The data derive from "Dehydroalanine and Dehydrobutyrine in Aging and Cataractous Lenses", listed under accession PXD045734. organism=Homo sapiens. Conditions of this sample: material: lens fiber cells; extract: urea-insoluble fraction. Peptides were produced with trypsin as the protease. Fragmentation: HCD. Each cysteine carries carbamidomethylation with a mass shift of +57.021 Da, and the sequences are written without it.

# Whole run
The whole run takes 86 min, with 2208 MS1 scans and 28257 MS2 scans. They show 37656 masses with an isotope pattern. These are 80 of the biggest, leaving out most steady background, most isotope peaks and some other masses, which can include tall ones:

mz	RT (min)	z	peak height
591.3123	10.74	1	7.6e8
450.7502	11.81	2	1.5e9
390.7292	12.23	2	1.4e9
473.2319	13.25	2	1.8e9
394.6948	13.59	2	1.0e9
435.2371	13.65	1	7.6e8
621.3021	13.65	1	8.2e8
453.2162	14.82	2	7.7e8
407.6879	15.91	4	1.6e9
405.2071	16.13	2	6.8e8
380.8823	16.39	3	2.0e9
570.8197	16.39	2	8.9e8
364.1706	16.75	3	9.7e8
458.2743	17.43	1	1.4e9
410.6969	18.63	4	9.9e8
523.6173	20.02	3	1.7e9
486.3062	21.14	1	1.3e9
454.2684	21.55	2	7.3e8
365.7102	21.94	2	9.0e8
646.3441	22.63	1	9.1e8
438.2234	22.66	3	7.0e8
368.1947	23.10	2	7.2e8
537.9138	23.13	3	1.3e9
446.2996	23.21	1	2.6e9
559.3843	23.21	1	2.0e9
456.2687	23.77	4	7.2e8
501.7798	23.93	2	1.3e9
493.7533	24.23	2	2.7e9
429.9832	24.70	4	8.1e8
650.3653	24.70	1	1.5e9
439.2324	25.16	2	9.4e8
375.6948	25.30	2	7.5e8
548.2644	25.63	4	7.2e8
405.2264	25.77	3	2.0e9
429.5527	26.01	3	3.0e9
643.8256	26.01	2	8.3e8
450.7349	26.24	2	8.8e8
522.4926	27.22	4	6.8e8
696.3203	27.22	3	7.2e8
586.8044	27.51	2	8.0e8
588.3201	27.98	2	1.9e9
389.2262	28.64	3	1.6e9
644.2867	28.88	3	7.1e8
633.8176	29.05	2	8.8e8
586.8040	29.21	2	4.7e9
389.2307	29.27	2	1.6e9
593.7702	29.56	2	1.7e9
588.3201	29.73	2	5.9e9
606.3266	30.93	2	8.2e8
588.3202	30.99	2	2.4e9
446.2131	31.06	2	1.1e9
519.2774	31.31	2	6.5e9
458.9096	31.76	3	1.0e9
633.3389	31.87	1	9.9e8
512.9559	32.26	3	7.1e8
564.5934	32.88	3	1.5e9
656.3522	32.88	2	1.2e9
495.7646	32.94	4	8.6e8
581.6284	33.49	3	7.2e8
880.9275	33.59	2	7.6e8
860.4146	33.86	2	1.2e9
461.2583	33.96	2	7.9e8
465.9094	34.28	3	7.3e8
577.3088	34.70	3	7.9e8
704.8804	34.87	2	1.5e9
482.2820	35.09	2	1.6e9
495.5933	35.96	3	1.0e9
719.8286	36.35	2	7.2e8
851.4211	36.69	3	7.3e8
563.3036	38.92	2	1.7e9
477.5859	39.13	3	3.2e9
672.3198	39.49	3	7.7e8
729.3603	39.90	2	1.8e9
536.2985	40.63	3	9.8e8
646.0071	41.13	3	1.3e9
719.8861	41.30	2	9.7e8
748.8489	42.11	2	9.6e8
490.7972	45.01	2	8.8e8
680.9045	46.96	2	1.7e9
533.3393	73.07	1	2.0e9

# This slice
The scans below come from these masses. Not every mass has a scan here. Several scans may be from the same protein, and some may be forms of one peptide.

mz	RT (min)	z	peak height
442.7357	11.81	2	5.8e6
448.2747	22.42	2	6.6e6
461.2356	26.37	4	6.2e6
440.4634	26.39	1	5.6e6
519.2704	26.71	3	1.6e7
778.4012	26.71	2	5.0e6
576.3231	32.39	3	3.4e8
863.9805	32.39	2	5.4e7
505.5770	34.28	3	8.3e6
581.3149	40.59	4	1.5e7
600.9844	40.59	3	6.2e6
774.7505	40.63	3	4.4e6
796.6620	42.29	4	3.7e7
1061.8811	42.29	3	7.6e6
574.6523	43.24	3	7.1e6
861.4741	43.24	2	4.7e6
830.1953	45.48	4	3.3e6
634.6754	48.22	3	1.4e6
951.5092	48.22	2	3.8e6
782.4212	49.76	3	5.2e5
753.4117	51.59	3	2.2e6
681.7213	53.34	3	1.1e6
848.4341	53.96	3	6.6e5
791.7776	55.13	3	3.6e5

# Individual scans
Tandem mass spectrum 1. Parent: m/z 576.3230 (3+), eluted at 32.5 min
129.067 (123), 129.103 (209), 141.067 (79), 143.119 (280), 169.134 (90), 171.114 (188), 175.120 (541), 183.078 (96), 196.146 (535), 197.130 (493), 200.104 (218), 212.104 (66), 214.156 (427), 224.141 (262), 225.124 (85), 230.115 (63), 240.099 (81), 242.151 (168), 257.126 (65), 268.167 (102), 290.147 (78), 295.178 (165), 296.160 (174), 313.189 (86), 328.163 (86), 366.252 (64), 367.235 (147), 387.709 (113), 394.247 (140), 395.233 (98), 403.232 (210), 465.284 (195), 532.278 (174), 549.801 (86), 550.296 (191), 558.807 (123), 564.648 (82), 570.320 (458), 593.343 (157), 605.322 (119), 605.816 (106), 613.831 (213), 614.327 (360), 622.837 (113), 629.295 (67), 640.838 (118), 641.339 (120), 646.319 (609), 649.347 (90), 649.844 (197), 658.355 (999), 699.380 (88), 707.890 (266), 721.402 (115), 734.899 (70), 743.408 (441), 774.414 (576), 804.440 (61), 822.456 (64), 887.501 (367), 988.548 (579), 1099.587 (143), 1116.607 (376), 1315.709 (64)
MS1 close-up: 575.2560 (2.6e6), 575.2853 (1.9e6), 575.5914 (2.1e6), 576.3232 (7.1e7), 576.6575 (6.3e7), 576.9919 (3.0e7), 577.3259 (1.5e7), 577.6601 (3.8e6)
Likeliest peptide: QLAVAQQTLKNELDR, secure, 99%
Annotated peaks:
175.120 y1 +R
290.147 y2 +D
403.232 y3 +L
532.278 y4 +E
646.319 y5 +N
774.414 y6 +K
387.709 y6²⁺
887.501 y7 +L
988.548 y8 +T
1116.607 y9 +Q
558.807 y9²⁺
622.837 y10²⁺ +Q
1315.709 y11 +A
658.355 y11²⁺
707.890 y12²⁺ +V
743.408 y13²⁺ +A
242.151 b2 +QL
313.189 b3 +A
629.295 y5-NH3
1099.587 y9-NH3
549.801 y9-H2O²⁺
550.296 y9-NH3²⁺
613.831 y10-H2O²⁺
614.327 y10-NH3²⁺
649.347 y11-H2O²⁺
649.844 y11-NH3²⁺
699.380 y12-NH3²⁺
734.899 y13-NH3²⁺
224.141 b2-H2O
225.124 b2-NH3
295.178 b3-H2O
296.160 b3-NH3
394.247 b4-H2O
395.233 b4-NH3
465.284 b5-H2O
593.343 b6-H2O
721.402 b7-H2O
822.456 b8-H2O
214.156 a2
570.320 precursor-H2O³⁺
143.119 AV-CO internal
171.114 AV internal
200.104 AQ internal
212.104 QT-H2O internal
230.115 QT internal
257.126 QQ internal
328.163 AQQ internal

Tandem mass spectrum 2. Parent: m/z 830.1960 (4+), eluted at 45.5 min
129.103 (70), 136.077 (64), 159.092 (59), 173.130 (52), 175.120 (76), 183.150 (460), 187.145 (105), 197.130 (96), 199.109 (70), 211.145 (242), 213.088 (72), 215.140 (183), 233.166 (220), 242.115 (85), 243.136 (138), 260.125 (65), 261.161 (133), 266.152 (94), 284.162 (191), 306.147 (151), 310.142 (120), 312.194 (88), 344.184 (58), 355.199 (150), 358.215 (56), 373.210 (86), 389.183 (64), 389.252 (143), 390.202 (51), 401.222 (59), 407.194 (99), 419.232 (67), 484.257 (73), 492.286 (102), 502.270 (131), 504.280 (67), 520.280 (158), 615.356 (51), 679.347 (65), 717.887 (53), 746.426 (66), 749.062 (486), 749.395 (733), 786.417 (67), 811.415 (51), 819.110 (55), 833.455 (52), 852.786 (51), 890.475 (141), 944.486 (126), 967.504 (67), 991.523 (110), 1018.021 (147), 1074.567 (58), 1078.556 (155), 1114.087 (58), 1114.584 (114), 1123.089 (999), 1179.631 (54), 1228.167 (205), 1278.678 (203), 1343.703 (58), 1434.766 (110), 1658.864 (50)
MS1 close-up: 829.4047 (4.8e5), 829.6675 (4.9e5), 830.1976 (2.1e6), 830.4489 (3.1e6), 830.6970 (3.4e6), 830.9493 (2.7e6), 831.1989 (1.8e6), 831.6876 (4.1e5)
Likeliest peptide: LTSAFIETPIPLFTQSHGVSLSTGSGGKDLTR, secure, 99%
Annotated peaks:
175.120 y1 +R
389.252 y3 +LT
504.280 y4 +D
746.426 y7 +GGK
833.455 y8 +S
890.475 y9 +G
991.523 y10 +T
1078.556 y11 +S
1278.678 y13 +SL
1434.766 y15 +GV
717.887 y15²⁺
786.417 y16²⁺ +H
1658.864 y17 +S
944.486 y19²⁺ +TQ
1018.021 y20²⁺ +F
1074.567 y21²⁺ +L
1123.089 y22²⁺ +P
749.062 y22³⁺
1179.631 y23²⁺ +I
1228.167 y24²⁺ +P
819.110 y24³⁺
852.786 y25³⁺ +T
215.140 b2 +LT
373.210 b4 +SA
520.280 b5 +F
1343.703 b27²⁺
1114.087 y22-H2O²⁺
1114.584 y22-NH3²⁺
197.130 b2-H2O
284.162 b3-H2O
355.199 b4-H2O
502.270 b5-H2O
615.356 b6-H2O
187.145 a2
492.286 a5
183.150 PI-CO internal
199.109 TP internal
211.145 PI internal
233.166 FI-CO internal
242.115 TSA-H2O internal
243.136 IE internal
260.125 TSA internal
261.161 FI internal
306.147 SAF internal
312.194 TPI internal
344.184 IET internal
358.215 PLF internal
390.202 FIE internal
407.194 TSAF internal
419.232 SAFI internal
749.395 y22³⁺+i

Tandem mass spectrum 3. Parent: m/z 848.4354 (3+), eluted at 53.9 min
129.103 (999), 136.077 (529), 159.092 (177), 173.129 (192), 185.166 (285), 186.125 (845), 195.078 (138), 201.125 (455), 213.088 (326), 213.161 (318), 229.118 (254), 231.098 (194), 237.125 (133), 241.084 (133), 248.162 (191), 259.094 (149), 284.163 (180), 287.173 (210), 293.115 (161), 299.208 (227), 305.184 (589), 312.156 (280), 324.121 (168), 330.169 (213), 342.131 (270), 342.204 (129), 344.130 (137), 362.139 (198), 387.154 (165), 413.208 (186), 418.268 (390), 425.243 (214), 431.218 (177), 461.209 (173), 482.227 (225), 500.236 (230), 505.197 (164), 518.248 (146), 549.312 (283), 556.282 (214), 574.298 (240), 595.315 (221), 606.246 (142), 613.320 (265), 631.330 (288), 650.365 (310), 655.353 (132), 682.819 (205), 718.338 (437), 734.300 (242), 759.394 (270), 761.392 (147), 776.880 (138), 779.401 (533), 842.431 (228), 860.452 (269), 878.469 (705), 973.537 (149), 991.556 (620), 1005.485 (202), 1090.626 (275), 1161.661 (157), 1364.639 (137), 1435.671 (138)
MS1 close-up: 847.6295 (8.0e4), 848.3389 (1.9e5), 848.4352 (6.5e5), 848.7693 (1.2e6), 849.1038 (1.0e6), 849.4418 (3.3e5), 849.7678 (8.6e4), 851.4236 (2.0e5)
Likeliest peptide: ISTESIQTYEETAVIVETMIGKT, secure, 99%
Annotated peaks:
248.162 y2 +KT
305.184 y3 +G
418.268 y4 +I
549.312 y5 +M
650.365 y6 +T
779.401 y7 +E
878.469 y8 +V
991.556 y9 +I
1090.626 y10 +V
1161.661 y11 +A
842.431 y15²⁺
201.125 b2 +IS
431.218 b4 +TE
518.248 b5 +S
631.330 b6 +I
759.394 b7 +Q
860.452 b8 +T
287.173 y3-H2O
761.392 y7-H2O
973.537 y9-H2O
284.163 b3-H2O
413.208 b4-H2O
500.236 b5-H2O
613.320 b6-H2O
1005.485 b9-H2O
1364.639 b12-H2O
1435.671 b13-H2O
173.129 a2
185.166 VI-CO internal
186.125 GK internal
213.088 TE-H2O internal
213.161 VI internal
229.118 VE internal
231.098 TE internal
241.084 EE-H2O internal
259.094 EE internal
293.115 YE internal
299.208 IGK internal
312.156 ESI-H2O internal
330.169 ESI internal
342.204 IVE internal
344.130 ETM-H2O internal
362.139 ETM internal
461.209 VETM internal
136.077 Imm-Y

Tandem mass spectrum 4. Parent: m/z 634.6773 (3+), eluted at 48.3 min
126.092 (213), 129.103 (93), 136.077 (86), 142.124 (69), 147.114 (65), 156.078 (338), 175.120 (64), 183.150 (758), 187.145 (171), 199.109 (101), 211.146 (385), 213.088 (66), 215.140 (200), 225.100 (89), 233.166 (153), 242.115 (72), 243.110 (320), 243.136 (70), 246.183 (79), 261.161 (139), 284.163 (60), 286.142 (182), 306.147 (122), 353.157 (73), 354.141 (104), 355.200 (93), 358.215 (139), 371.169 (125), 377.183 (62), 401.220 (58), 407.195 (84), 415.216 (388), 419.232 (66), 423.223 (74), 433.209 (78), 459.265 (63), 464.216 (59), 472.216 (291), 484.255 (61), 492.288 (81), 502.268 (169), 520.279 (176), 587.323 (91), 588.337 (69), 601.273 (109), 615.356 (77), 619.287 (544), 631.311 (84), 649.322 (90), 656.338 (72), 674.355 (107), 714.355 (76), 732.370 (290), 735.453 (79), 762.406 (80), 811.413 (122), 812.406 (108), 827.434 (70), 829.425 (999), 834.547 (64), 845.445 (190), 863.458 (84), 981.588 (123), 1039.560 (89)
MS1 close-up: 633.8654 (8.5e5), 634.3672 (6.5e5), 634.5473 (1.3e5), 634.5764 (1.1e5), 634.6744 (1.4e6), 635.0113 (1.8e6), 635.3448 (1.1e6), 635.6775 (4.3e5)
Compared with scan 2, the neutral mass is about 1415.74 Da lighter. Recurring here: that scan's b2 and b5. Moved by the same mass, divided by the ion's charge: scan 2's y22²⁺ to 415.216 (y7²⁺ here).
Likeliest peptide: LTSAFIETPIPLFTQSH, secure, 99%
Annotated peaks:
156.078 y1 +H
243.110 y2 +S
371.169 y3 +Q
472.216 y4 +T
619.287 y5 +F
732.370 y6 +L
829.425 y7 +P
415.216 y7²⁺
1039.560 y9 +PI
215.140 b2 +LT
520.279 b5 +SAF
762.406 b7 +IE
863.458 b8 +T
225.100 y2-H2O
353.157 y3-H2O
354.141 y3-NH3
601.273 y5-H2O
714.355 y6-H2O
811.413 y7-H2O
812.406 y7-NH3
284.163 b3-H2O
355.200 b4-H2O
502.268 b5-H2O
615.356 b6-H2O
845.445 b8-H2O
187.145 a2
492.288 a5
183.150 PI-CO internal
199.109 TP internal
211.146 PI internal
233.166 FI-CO internal
243.136 IE internal
261.161 FI internal
306.147 SAF internal
358.215 PLF internal
377.183 FTQ internal
407.195 TSAF internal
419.232 SAFI internal
459.265 PLFT internal
464.216 FTQS internal
587.323 PLFTQ internal
674.355 PLFTQS internal

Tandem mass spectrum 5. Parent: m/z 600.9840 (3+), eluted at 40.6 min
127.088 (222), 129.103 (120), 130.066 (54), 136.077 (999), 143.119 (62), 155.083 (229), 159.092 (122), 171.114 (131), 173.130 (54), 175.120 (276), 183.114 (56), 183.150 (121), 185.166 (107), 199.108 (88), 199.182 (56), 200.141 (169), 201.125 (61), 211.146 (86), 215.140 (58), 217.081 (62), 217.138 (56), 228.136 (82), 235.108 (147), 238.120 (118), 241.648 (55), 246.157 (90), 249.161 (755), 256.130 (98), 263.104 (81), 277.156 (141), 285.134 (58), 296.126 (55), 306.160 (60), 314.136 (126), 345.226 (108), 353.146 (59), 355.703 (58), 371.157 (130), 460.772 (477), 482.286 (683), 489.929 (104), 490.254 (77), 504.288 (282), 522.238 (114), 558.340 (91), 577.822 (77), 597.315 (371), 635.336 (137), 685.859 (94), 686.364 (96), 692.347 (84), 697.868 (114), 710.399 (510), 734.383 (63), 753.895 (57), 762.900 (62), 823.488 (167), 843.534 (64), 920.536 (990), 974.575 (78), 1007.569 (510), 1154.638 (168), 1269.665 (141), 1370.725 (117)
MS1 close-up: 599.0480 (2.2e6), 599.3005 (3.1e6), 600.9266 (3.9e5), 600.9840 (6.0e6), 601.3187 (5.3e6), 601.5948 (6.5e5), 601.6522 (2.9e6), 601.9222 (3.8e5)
Likeliest peptide: LYGPTN[+0.9840]FSPIIN[+0.9840]HVAR, secure, 99%
Annotated peaks:
175.120 y1 +R
246.157 y2 +A
345.226 y3 +V
482.286 y4 +H
241.648 y4²⁺
597.315 y5 +N[+0.9840]
710.399 y6 +I
355.703 y6²⁺
823.488 y7 +I
920.536 y8 +P
460.772 y8²⁺
1007.569 y9 +S
504.288 y9²⁺
1154.638 y10 +F
577.822 y10²⁺
1269.665 y11 +N[+0.9840]
635.336 y11²⁺
1370.725 y12 +T
685.859 y12²⁺
734.383 y13²⁺ +P
489.929 y13³⁺
762.900 y14²⁺ +G
277.156 b2 +LY
753.895 y14-H2O²⁺
249.161 a2
127.088 GP-CO internal
143.119 VA-CO internal
155.083 GP internal
171.114 VA internal
183.150 PI-CO internal
199.108 PT internal
211.146 PI internal
217.081 TN[+0.9840] internal
235.108 FS internal
238.120 GPT-H2O internal
256.130 GPT internal
263.104 N[+0.9840]F internal
296.126 PTN[+0.9840]-H2O internal
314.136 PTN[+0.9840] internal
371.157 GPTN[+0.9840] internal
136.077 Imm-Y
686.364 y12²⁺+i

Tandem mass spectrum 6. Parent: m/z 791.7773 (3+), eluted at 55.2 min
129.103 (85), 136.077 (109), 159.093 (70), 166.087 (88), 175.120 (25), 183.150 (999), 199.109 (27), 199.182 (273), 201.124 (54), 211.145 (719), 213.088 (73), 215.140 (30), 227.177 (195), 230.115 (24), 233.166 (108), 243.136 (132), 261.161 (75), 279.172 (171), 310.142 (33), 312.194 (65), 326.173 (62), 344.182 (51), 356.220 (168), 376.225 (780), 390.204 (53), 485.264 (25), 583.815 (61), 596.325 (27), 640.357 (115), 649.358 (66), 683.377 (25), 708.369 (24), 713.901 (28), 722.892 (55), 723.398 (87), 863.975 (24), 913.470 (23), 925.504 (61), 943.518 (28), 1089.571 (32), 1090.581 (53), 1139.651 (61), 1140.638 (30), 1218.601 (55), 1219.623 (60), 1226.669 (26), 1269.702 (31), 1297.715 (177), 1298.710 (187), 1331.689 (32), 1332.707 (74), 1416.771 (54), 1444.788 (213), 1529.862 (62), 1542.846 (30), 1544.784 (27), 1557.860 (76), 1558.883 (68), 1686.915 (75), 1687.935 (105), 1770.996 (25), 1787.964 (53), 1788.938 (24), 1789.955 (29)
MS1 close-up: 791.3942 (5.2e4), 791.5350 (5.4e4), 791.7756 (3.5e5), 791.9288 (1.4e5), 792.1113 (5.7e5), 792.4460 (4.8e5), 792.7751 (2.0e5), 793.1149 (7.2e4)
Likeliest peptide: IIEIEGNRLTSAFIETPIPLF, secure, 99%
Annotated peaks:
166.087 y1 +F
279.172 y2 +L
376.225 y3 +P
227.177 b2 +II
356.220 b3 +E
925.504 b8
1139.651 b10 +LT
1226.669 b11 +S
1297.715 b12 +A
649.358 b12²⁺
1444.788 b13 +F
722.892 b13²⁺
1557.860 b14 +I
1686.915 b15 +E
1787.964 b16 +T
261.161 y2-H2O
640.357 b12-H2O²⁺
713.901 b13-H2O²⁺
199.182 a2
312.194 TPI internal
326.173 IET-H2O internal
344.182 IET internal
390.204 FIE internal
485.264 IEIE internal
723.398 b13²⁺+i
1298.710 b12+i

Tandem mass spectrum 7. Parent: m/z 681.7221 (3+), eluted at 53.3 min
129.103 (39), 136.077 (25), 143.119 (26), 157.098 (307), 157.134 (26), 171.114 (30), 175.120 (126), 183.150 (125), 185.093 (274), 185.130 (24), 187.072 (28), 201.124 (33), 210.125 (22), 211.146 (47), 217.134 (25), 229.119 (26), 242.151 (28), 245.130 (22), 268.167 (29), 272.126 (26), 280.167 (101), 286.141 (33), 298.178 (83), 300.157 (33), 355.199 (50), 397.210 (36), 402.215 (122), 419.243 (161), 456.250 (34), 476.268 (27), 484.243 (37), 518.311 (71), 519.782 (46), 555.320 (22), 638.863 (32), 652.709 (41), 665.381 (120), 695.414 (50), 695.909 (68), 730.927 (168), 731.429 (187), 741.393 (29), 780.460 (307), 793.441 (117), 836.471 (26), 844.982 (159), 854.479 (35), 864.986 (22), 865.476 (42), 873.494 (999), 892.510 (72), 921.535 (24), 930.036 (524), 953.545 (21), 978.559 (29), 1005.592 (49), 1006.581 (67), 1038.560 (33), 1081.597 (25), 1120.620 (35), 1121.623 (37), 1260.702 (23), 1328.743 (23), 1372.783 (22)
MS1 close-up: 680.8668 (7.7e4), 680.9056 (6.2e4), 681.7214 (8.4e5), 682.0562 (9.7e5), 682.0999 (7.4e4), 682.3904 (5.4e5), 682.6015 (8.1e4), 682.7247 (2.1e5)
Likeliest peptide: SPLGEVAIRDIVQFVPFR, secure, 99%
Annotated peaks:
175.120 y1 +R
419.243 y3 +PF
210.125 y3²⁺
518.311 y4 +V
665.381 y5 +F
793.441 y6 +Q
892.510 y7 +V
1005.592 y8 +I
1120.620 y9 +D
638.863 y10²⁺ +R
695.414 y11²⁺ +I
730.927 y12²⁺ +A
780.460 y13²⁺ +V
844.982 y14²⁺ +E
873.494 y15²⁺ +G
930.036 y16²⁺ +L
978.559 y17²⁺ +P
652.709 y17³⁺
185.093 b2 +SP
298.178 b3 +L
355.199 b4 +G
484.243 b5 +E
1038.560 b10
519.782 b10²⁺
402.215 y3-NH3
1372.783 y11-NH3
836.471 y14-NH3²⁺
864.986 y15-NH3²⁺
280.167 b3-H2O
157.098 a2
456.250 a5
143.119 LG-CO internal
157.134 AI-CO internal
171.114 LG internal
183.150 PL-CO internal
185.130 AI internal
187.072 GE internal
201.124 EV-CO internal
211.146 PL internal
217.134 PF-CO internal
229.119 EV internal
245.130 PF internal
268.167 PLG internal
286.141 GEV internal
300.157 LGE internal
397.210 PLGE internal
695.909 y11²⁺+i
731.429 y12²⁺+i
1121.623 y9+i

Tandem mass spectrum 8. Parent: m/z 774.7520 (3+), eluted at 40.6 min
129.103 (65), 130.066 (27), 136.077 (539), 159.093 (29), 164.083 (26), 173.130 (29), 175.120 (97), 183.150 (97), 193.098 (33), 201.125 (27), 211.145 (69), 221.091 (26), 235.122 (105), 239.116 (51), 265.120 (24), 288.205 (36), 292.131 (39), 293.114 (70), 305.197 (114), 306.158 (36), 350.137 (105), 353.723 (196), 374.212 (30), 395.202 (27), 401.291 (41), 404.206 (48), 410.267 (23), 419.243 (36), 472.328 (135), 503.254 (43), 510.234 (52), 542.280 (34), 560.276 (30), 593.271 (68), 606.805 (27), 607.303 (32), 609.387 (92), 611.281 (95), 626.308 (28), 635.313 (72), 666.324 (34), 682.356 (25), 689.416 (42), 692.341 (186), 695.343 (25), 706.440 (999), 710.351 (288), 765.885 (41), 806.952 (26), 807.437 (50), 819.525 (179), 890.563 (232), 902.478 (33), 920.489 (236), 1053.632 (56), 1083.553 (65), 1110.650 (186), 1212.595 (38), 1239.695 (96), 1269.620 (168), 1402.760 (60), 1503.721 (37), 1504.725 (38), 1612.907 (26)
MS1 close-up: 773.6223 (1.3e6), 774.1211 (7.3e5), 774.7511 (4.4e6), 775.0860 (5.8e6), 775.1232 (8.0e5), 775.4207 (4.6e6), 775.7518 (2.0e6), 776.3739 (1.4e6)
Likeliest peptide: DGVTHTVPIYEGYALPHAILR, secure, 99%
Annotated peaks:
175.120 y1 +R
288.205 y2 +L
401.291 y3 +I
472.328 y4 +A
609.387 y5 +H
305.197 y5²⁺
706.440 y6 +P
353.723 y6²⁺
819.525 y7 +L
410.267 y7²⁺
890.563 y8 +A
1053.632 y9 +Y
1110.650 y10 +G
1239.695 y11 +E
1402.760 y12 +Y
1612.907 y14 +PI
806.952 y14²⁺
510.234 b5
611.281 b6 +T
710.351 b7 +V
404.206 b8²⁺ +P
920.489 b9 +I
1083.553 b10 +Y
542.280 b10²⁺
1212.595 b11 +E
606.805 b11²⁺
1269.620 b12 +G
635.313 b12²⁺
1503.721 b14 +YA
689.416 y6-NH3
593.271 b6-H2O
692.341 b7-H2O
395.202 b8-H2O²⁺
902.478 b9-H2O
626.308 b12-H2O²⁺
682.356 a7
173.130 VT-CO internal
183.150 PI-CO internal
201.125 VT internal
211.145 PI internal
235.122 PH internal
239.116 TH internal
265.120 YE-CO internal
292.131 GYA internal
293.114 YE internal
306.158 PHA internal
350.137 YEG internal
374.212 PIY internal
419.243 ALPH internal
503.254 PIYE internal
560.276 PIYEG internal
136.077 Imm-Y
607.303 b11²⁺+i
1504.725 b14+i

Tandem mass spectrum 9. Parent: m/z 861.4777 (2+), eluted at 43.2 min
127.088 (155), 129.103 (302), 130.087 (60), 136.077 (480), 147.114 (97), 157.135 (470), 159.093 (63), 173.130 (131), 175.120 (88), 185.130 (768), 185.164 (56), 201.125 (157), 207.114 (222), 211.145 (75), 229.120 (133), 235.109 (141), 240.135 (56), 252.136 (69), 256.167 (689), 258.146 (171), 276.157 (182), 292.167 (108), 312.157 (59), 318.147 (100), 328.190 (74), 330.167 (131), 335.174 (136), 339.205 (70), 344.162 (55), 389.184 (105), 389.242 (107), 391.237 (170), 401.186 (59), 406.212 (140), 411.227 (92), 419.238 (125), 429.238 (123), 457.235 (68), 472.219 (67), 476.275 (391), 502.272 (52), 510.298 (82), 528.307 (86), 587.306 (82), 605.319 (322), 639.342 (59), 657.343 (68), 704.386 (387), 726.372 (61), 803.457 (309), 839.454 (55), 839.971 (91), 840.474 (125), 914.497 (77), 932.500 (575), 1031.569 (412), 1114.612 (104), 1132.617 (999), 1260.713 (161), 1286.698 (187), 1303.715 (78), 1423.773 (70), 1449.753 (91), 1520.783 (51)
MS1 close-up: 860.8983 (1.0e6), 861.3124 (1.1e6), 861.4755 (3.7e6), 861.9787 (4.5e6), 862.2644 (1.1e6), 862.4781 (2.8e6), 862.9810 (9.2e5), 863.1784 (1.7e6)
Likeliest peptide: ALAYK[+43.0058]TVEVVESIEK, probable, 90%
Annotated peaks:
147.114 y1 +K
276.157 y2 +E
389.242 y3 +I
476.275 y4 +S
605.319 y5 +E
704.386 y6 +V
803.457 y7 +V
932.500 y8 +E
1031.569 y9 +V
1132.617 y10 +T
1303.715 y11 +K[+43.0058]
185.130 b2 +AL
256.167 b3 +A
129.103 y1-H2O
130.087 y1-NH3
258.146 y2-H2O
587.306 y5-H2O
914.497 y8-H2O
1114.612 y10-H2O
1286.698 y11-NH3
1449.753 y12-NH3
1520.783 y13-NH3
157.135 a2
173.130 TV-CO internal
201.125 TV internal
207.114 AY-CO internal
229.120 VE internal
235.109 AY internal
312.157 TVE-H2O internal
328.190 VEV internal
330.167 TVE internal
335.174 YK[+43.0058] internal
406.212 AYK[+43.0058] internal
429.238 TVEV internal
457.235 EVVE internal
136.077 Imm-Y

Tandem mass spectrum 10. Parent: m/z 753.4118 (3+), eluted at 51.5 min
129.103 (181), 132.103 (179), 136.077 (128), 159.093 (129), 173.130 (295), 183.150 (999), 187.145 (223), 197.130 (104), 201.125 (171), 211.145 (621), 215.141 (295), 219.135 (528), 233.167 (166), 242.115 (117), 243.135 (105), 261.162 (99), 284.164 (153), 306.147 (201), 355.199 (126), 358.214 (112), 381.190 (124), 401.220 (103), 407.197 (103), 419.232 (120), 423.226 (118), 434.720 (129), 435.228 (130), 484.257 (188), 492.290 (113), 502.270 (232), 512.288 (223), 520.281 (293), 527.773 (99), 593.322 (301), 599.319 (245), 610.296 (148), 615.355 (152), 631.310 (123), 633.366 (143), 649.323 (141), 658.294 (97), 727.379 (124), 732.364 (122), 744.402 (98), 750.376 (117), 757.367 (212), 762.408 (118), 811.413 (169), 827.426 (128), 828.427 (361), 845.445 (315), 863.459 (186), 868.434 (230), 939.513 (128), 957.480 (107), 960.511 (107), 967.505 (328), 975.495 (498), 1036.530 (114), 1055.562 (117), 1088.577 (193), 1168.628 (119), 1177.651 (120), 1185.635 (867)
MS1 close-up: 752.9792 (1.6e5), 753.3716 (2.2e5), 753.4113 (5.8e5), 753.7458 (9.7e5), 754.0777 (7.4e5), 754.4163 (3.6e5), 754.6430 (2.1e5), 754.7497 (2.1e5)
Against scan 4, the neutral mass is about 356.20 Da heavier. The peaks in common include that scan's b2, b5, b7 and b8. Moved by the same mass: that scan's y1 to 512.288 (y5 here), y2 to 599.319 (y6 here), y3 to 727.379 (y7 here), y4 to 828.427 (y8 here), y5 to 975.495 (y9 here).
Likeliest peptide: LTSAFIETPIPLFTQSHGVSL, secure, 99%
Annotated peaks:
132.103 y1 +L
219.135 y2 +S
512.288 y5 +HGV
599.319 y6 +S
727.379 y7 +Q
828.427 y8 +T
975.495 y9 +F
1088.577 y10 +L
1185.635 y11 +P
593.322 y11²⁺
215.141 b2 +LT
520.281 b5 +SAF
633.366 b6 +I
762.408 b7 +E
863.459 b8 +T
960.511 b9 +P
201.125 y2-H2O
957.480 y9-H2O
197.130 b2-H2O
284.164 b3-H2O
355.199 b4-H2O
502.270 b5-H2O
615.355 b6-H2O
744.402 b7-H2O
845.445 b8-H2O
1055.562 b20-NH3²⁺
187.145 a2
183.150 PI-CO internal
211.145 PI internal
233.167 FI-CO internal
243.135 IE internal
261.162 FI internal
306.147 SAF internal
358.214 PLF internal
381.190 SHGV internal
407.197 TSAF internal
419.232 SAFI internal

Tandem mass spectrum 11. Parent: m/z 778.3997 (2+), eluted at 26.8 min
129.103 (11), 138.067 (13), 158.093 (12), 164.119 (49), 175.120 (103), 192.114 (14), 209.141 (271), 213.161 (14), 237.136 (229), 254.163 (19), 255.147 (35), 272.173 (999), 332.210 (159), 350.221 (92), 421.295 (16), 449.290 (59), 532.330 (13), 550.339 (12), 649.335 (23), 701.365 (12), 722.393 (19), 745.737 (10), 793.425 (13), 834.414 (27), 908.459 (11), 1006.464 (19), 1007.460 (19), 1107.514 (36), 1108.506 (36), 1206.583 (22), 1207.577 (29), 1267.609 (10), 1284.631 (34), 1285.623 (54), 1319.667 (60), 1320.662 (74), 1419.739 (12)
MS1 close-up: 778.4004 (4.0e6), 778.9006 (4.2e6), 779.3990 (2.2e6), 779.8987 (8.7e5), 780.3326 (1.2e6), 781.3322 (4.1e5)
Likeliest peptide: HVLVTGDANYVDPR, secure, 99%
Annotated peaks:
175.120 y1 +R
272.173 y2 +P
649.335 y5 +YVD
834.414 y7 +AN
1006.464 y9 +GD
1107.514 y10 +T
1206.583 y11 +V
1319.667 y12 +L
237.136 b2 +HV
350.221 b3 +L
449.290 b4 +V
550.339 b5 +T
722.393 b7 +GD
793.425 b8 +A
1284.631 b12
158.093 y1-NH3
254.163 y2-H2O
255.147 y2-NH3
701.365 y13-NH3²⁺
332.210 b3-H2O
532.330 b5-H2O
1267.609 b12-NH3
209.141 a2
421.295 a4
213.161 VL internal
1007.460 y9+i
1207.577 y11+i
1320.662 y12+i

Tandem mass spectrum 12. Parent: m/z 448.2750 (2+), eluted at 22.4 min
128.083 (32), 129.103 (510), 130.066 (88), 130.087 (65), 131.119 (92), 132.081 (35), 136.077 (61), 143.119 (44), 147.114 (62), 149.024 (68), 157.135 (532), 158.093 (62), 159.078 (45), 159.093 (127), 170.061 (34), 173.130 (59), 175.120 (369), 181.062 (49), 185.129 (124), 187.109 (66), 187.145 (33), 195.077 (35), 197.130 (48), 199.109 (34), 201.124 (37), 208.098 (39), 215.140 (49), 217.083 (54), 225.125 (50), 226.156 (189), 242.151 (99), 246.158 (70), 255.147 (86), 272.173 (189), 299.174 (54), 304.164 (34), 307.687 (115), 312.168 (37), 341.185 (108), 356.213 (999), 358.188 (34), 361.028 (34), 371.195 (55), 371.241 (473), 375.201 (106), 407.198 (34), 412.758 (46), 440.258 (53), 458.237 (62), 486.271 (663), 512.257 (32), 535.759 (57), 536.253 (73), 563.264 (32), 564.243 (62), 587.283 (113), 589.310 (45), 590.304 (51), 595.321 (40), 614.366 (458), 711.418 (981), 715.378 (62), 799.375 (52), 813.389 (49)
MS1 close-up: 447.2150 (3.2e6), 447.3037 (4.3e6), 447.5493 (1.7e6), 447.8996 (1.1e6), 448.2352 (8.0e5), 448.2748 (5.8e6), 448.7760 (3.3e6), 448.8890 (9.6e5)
Likeliest peptide: ALPKN[+0.9840]VPR, secure, 99%
Annotated peaks:
175.120 y1 +R
272.173 y2 +P
371.241 y3 +V
486.271 y4 +N[+0.9840]
614.366 y5 +K
307.687 y5²⁺
711.418 y6 +P
356.213 y6²⁺
412.758 y7²⁺ +L
185.129 b2 +AL
158.093 y1-NH3
255.147 y2-NH3
299.174 y5-NH3²⁺
197.130 b4-NH3²⁺
157.135 a2
226.156 PK internal
341.185 PKN[+0.9840] internal

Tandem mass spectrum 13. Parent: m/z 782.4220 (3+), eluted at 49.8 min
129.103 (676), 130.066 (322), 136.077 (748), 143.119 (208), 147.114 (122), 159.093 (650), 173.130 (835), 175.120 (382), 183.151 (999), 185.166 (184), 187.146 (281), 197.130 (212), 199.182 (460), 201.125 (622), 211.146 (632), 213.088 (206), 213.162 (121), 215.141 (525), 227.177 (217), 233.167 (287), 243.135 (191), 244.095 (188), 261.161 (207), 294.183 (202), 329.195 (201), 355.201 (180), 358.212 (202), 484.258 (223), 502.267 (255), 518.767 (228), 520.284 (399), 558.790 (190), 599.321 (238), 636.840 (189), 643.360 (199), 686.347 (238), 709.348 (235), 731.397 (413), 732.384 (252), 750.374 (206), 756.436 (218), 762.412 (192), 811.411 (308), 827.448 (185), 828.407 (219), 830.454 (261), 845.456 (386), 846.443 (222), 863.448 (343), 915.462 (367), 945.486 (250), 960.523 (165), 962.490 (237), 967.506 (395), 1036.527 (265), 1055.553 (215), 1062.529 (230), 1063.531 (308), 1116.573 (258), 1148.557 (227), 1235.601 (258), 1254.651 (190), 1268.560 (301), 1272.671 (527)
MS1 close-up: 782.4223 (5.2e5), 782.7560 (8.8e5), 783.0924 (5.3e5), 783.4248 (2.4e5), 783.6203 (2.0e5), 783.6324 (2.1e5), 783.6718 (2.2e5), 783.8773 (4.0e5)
Relative to scan 10, the neutral mass is about 87.03 Da heavier. Shared peaks include scan 10's b2, b5, b7, b8 and b9. Moved by the same mass: that scan's y5 to 599.321 (y6 here), y6 to 686.347 (y7 here), y8 to 915.462 (y9 here), y9 to 1062.529 (y10 here), y11 to 1272.671 (y12 here).
Likeliest peptide: LTSAFIETPIPLFTQSHGVSLS, secure, 99%
Annotated peaks:
599.321 y6
686.347 y7 +S
915.462 y9 +TQ
1062.529 y10 +F
1272.671 y12 +PL
636.840 y12²⁺
215.141 b2 +LT
520.284 b5 +SAF
762.412 b7 +IE
863.448 b8 +T
960.523 b9 +P
201.125 y2-H2O
1254.651 y12-H2O
197.130 b2-H2O
355.201 b4-H2O
502.267 b5-H2O
845.456 b8-H2O
962.490 b18-NH3²⁺
1055.553 b20-NH3²⁺
187.146 a2

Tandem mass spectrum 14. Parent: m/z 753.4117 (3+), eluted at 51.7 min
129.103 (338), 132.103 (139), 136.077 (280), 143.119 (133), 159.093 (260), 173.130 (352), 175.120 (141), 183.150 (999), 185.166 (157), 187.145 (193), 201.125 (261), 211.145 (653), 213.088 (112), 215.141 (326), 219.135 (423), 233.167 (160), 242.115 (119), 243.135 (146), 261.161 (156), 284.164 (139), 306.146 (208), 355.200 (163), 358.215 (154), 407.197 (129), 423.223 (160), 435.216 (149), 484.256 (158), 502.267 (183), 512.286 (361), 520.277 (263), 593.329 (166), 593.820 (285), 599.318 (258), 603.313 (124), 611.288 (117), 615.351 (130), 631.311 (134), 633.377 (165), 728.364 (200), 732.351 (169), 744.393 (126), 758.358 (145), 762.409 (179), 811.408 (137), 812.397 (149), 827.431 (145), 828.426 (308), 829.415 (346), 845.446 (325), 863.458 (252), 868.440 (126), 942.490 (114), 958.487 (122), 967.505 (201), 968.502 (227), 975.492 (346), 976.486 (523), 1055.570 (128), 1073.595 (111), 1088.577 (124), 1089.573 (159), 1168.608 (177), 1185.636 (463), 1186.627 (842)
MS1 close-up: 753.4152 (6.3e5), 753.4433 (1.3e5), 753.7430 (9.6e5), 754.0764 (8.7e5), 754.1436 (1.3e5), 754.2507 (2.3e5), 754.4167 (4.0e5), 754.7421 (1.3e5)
The same precursor as scan 10 and at about the same time. Recurring here: that scan's y2, y5, y6, y8, y9, y10, y11 and y11²⁺.
Likeliest peptide: LTSAFIETPIPLFTQSHGVSL, secure, 99%
Annotated peaks:
132.103 y1 +L
219.135 y2 +S
512.286 y5 +HGV
599.318 y6 +S
828.426 y8 +TQ
975.492 y9 +F
1088.577 y10 +L
1185.636 y11 +P
593.329 y11²⁺
215.141 b2 +LT
520.277 b5 +SAF
762.409 b7 +IE
863.458 b8 +T
1073.595 b10 +PI
201.125 y2-H2O
811.408 y8-NH3
1168.608 y11-NH3
284.164 b3-H2O
355.200 b4-H2O
502.267 b5-H2O
615.351 b6-H2O
744.393 b7-H2O
845.446 b8-H2O
1055.570 b10-H2O
187.145 a2
306.146 SAF internal
358.215 PLF internal
407.197 TSAF internal
1089.573 y10+i

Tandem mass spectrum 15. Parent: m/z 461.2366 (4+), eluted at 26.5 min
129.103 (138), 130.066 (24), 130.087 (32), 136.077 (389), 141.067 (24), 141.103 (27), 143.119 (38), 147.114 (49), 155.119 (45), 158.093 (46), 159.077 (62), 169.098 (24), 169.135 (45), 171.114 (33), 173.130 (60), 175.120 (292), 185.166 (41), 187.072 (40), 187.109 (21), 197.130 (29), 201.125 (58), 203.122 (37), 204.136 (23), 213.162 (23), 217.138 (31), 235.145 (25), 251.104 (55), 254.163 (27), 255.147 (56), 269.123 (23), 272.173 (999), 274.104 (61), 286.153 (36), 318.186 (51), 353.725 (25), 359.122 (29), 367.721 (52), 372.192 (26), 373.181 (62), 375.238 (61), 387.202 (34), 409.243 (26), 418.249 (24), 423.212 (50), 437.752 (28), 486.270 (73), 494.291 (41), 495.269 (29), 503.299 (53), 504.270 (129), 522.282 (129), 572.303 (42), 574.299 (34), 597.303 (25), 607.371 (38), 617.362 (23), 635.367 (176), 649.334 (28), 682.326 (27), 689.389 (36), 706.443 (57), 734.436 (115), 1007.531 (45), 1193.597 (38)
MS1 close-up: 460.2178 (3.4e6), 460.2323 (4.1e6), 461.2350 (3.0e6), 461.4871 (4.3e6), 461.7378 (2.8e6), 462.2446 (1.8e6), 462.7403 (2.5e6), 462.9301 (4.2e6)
Compared with scan 11, the neutral mass is about 286.13 Da heavier. Recurring here: scan 11's y1, y2 and y5.
Likeliest peptide: ERHVLVTGDAN[+0.9840]YVDPR, probable, 90%
Annotated peaks:
175.120 y1 +R
272.173 y2 +P
387.202 y3 +D
486.270 y4 +V
649.334 y5 +Y
286.153 b2 +ER
423.212 b3 +H
522.282 b4 +V
635.367 b5 +L
318.186 b5²⁺
734.436 b6 +V
367.721 b6²⁺
418.249 b7²⁺ +T
1007.531 b9 +GD
504.270 b9²⁺
1193.597 b11 +AN[+0.9840]
597.303 b11²⁺
158.093 y1-NH3
254.163 y2-H2O
255.147 y2-NH3
269.123 b2-NH3
409.243 b7-H2O²⁺
437.752 b8-H2O²⁺
495.269 b9-H2O²⁺
607.371 a5
706.443 a6
141.067 TG-H2O internal
159.077 TG internal
173.130 VT-CO internal
185.166 VL-CO internal
187.072 DA internal
201.125 VT internal
213.162 VL internal
274.104 TGD internal
359.122 GDAN[+0.9840] internal
136.077 Imm-Y

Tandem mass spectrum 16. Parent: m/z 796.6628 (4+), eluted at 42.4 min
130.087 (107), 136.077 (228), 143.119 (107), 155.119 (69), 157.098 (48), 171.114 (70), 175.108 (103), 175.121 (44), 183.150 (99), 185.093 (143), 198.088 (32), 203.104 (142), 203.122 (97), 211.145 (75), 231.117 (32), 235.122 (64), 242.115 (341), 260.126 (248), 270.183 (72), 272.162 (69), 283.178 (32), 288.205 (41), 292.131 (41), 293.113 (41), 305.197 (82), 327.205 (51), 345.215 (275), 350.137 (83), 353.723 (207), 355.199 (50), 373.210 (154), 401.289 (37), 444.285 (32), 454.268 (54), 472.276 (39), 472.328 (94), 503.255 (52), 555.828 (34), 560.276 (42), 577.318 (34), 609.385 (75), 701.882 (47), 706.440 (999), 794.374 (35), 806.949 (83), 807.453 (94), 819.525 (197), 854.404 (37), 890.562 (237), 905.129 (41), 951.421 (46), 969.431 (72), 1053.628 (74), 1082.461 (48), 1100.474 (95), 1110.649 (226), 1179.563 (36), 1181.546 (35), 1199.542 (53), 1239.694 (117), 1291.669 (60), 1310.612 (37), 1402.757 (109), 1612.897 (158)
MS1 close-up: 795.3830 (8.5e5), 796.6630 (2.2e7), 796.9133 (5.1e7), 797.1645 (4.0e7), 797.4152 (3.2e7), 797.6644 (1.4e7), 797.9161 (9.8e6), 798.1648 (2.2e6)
Compared with scan 8, this peptide measures about 861.39 Da heavier. Recurring here: scan 8's y7, y8, y9, y10, y11, y12, y14 and y14²⁺.
Likeliest peptide: TTGIVMDSGDGVTHTVPIYEGYALPHAILR, secure, 99%
Annotated peaks:
175.121 y1 +R
288.205 y2 +L
401.289 y3 +I
472.328 y4 +A
609.385 y5 +H
305.197 y5²⁺
706.440 y6 +P
353.723 y6²⁺
819.525 y7 +L
890.562 y8 +A
1053.628 y9 +Y
1110.649 y10 +G
555.828 y10²⁺
1239.694 y11 +E
1402.757 y12 +Y
701.882 y12²⁺
1612.897 y14 +PI
806.949 y14²⁺
203.104 b2 +TT
260.126 b3 +G
373.210 b4 +I
472.276 b5 +V
185.093 b2-H2O
242.115 b3-H2O
355.199 b4-H2O
454.268 b5-H2O
175.108 a2
345.215 a4
444.285 a5
143.119 GI-CO internal
157.098 GV internal
171.114 GI internal
183.150 PI-CO internal
203.122 VM-CO internal
211.145 PI internal
231.117 VM internal
235.122 PH internal
270.183 GIV internal
272.162 TGI internal
292.131 GYA internal
293.113 YE internal
350.137 YEG internal
503.255 PIYE internal
560.276 PIYEG internal
136.077 Imm-Y
807.453 y14²⁺+i

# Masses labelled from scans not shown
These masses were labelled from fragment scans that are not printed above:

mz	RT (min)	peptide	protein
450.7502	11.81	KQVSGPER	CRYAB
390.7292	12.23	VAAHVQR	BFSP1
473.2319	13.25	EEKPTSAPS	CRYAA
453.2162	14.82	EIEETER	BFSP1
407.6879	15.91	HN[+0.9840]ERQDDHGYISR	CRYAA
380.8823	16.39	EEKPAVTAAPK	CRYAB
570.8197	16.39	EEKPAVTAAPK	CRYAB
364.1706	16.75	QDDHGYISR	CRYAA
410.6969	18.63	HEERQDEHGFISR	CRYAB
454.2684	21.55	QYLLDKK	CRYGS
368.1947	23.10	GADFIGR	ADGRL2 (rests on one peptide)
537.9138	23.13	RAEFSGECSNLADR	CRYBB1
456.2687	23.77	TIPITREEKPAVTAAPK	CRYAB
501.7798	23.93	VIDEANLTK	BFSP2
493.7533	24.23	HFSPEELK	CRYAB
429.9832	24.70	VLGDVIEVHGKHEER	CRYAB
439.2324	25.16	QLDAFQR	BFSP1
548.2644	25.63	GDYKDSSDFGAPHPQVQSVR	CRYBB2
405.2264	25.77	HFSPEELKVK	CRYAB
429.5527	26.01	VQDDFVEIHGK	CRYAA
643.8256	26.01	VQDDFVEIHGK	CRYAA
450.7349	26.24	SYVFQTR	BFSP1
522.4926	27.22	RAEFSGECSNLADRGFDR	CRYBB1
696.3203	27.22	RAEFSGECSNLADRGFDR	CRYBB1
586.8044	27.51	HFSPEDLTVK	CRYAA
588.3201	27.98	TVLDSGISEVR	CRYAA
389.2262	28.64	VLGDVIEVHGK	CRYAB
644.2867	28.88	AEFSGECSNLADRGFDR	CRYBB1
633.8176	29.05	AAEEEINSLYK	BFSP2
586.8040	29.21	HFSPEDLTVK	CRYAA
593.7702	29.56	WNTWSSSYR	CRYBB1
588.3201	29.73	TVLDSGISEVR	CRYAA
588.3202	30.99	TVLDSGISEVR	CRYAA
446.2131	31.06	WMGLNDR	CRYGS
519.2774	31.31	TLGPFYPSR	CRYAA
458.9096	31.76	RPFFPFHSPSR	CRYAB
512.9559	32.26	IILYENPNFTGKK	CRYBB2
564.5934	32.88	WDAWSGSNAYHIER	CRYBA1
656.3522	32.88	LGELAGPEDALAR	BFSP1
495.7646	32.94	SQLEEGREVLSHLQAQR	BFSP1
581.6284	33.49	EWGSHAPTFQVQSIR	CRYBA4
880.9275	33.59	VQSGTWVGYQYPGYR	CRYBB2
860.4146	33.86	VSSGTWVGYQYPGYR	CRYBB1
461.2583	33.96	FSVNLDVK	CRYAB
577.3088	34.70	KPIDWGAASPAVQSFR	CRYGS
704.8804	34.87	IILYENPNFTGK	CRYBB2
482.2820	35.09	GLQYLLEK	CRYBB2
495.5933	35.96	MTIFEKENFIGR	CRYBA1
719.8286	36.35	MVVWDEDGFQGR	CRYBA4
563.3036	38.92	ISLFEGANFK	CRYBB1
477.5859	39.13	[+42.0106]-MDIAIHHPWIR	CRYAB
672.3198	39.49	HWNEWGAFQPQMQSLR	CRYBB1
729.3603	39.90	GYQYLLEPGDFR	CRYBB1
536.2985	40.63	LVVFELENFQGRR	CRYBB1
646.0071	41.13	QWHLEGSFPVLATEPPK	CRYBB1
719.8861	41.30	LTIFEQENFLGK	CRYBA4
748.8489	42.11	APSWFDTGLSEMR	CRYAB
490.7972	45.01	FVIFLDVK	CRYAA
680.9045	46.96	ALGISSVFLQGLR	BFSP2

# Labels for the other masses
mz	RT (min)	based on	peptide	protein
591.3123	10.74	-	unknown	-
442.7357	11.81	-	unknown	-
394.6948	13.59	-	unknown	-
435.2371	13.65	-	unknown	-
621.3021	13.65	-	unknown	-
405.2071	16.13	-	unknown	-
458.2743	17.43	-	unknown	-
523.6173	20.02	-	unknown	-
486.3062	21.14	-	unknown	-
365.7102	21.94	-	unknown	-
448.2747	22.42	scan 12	ALPKN[+0.9840]VPR	BFSP1
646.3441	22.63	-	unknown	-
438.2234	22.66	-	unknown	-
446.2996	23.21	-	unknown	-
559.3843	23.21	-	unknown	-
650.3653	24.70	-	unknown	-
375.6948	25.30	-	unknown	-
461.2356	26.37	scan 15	ERHVLVTGDAN[+0.9840]YVDPR	BFSP1
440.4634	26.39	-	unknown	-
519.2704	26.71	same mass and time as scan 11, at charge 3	HVLVTGDANYVDPR	BFSP1
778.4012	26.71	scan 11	HVLVTGDANYVDPR	BFSP1
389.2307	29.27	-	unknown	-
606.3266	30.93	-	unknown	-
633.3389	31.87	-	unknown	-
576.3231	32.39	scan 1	QLAVAQQTLKNELDR	BFSP1
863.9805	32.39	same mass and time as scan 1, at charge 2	QLAVAQQTLKNELDR	BFSP1
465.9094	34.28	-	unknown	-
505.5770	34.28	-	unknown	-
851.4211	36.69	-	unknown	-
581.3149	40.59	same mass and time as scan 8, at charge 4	DGVTHTVPIYEGYALPHAILR	ACTG1 (or a close relative)
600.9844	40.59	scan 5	LYGPTN[+0.9840]FSPIIN[+0.9840]HVAR	CPNE3
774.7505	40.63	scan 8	DGVTHTVPIYEGYALPHAILR	ACTG1 (or a close relative)
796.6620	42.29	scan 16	TTGIVMDSGDGVTHTVPIYEGYALPHAILR	ACTG1 (or a close relative)
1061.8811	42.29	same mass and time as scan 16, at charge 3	TTGIVMDSGDGVTHTVPIYEGYALPHAILR	ACTG1 (or a close relative)
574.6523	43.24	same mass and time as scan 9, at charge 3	ALAYK[+43.0058]TVEVVESIEK	BFSP1
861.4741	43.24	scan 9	ALAYK[+43.0058]TVEVVESIEK	BFSP1
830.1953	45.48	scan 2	LTSAFIETPIPLFTQSHGVSLSTGSGGKDLTR	BFSP1
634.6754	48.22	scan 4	LTSAFIETPIPLFTQSH	BFSP1
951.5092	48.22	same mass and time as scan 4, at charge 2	LTSAFIETPIPLFTQSH	BFSP1
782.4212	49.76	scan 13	LTSAFIETPIPLFTQSHGVSLS	BFSP1
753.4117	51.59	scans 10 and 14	LTSAFIETPIPLFTQSHGVSL	BFSP1
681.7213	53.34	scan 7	SPLGEVAIRDIVQFVPFR	CPNE3
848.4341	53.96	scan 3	ISTESIQTYEETAVIVETMIGKT	BFSP1
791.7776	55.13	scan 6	IIEIEGNRLTSAFIETPIPLF	BFSP1
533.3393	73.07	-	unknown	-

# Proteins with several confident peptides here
- Scans 1, 2, 3, 4, 6, 9, 10, 11, 12, 13, 14 and 15: 11 peptides of Filensin (BFSP1, Q12934). These scans cover residues 294-308, 312-351, 365-372, 468-483 and 616-653 of its 665 residues.
- Scans 5 and 7: 2 peptides of Copine-3 (CPNE3, O75131). These scans cover residues 391-406 and 476-493 of its 537 residues.
- Scans 8 and 16: 2 peptides of Actin, cytoplasmic 2 (ACTG1, P63261). These scans cover residues 148-177 of its 375 residues. Each could also come from a close relative.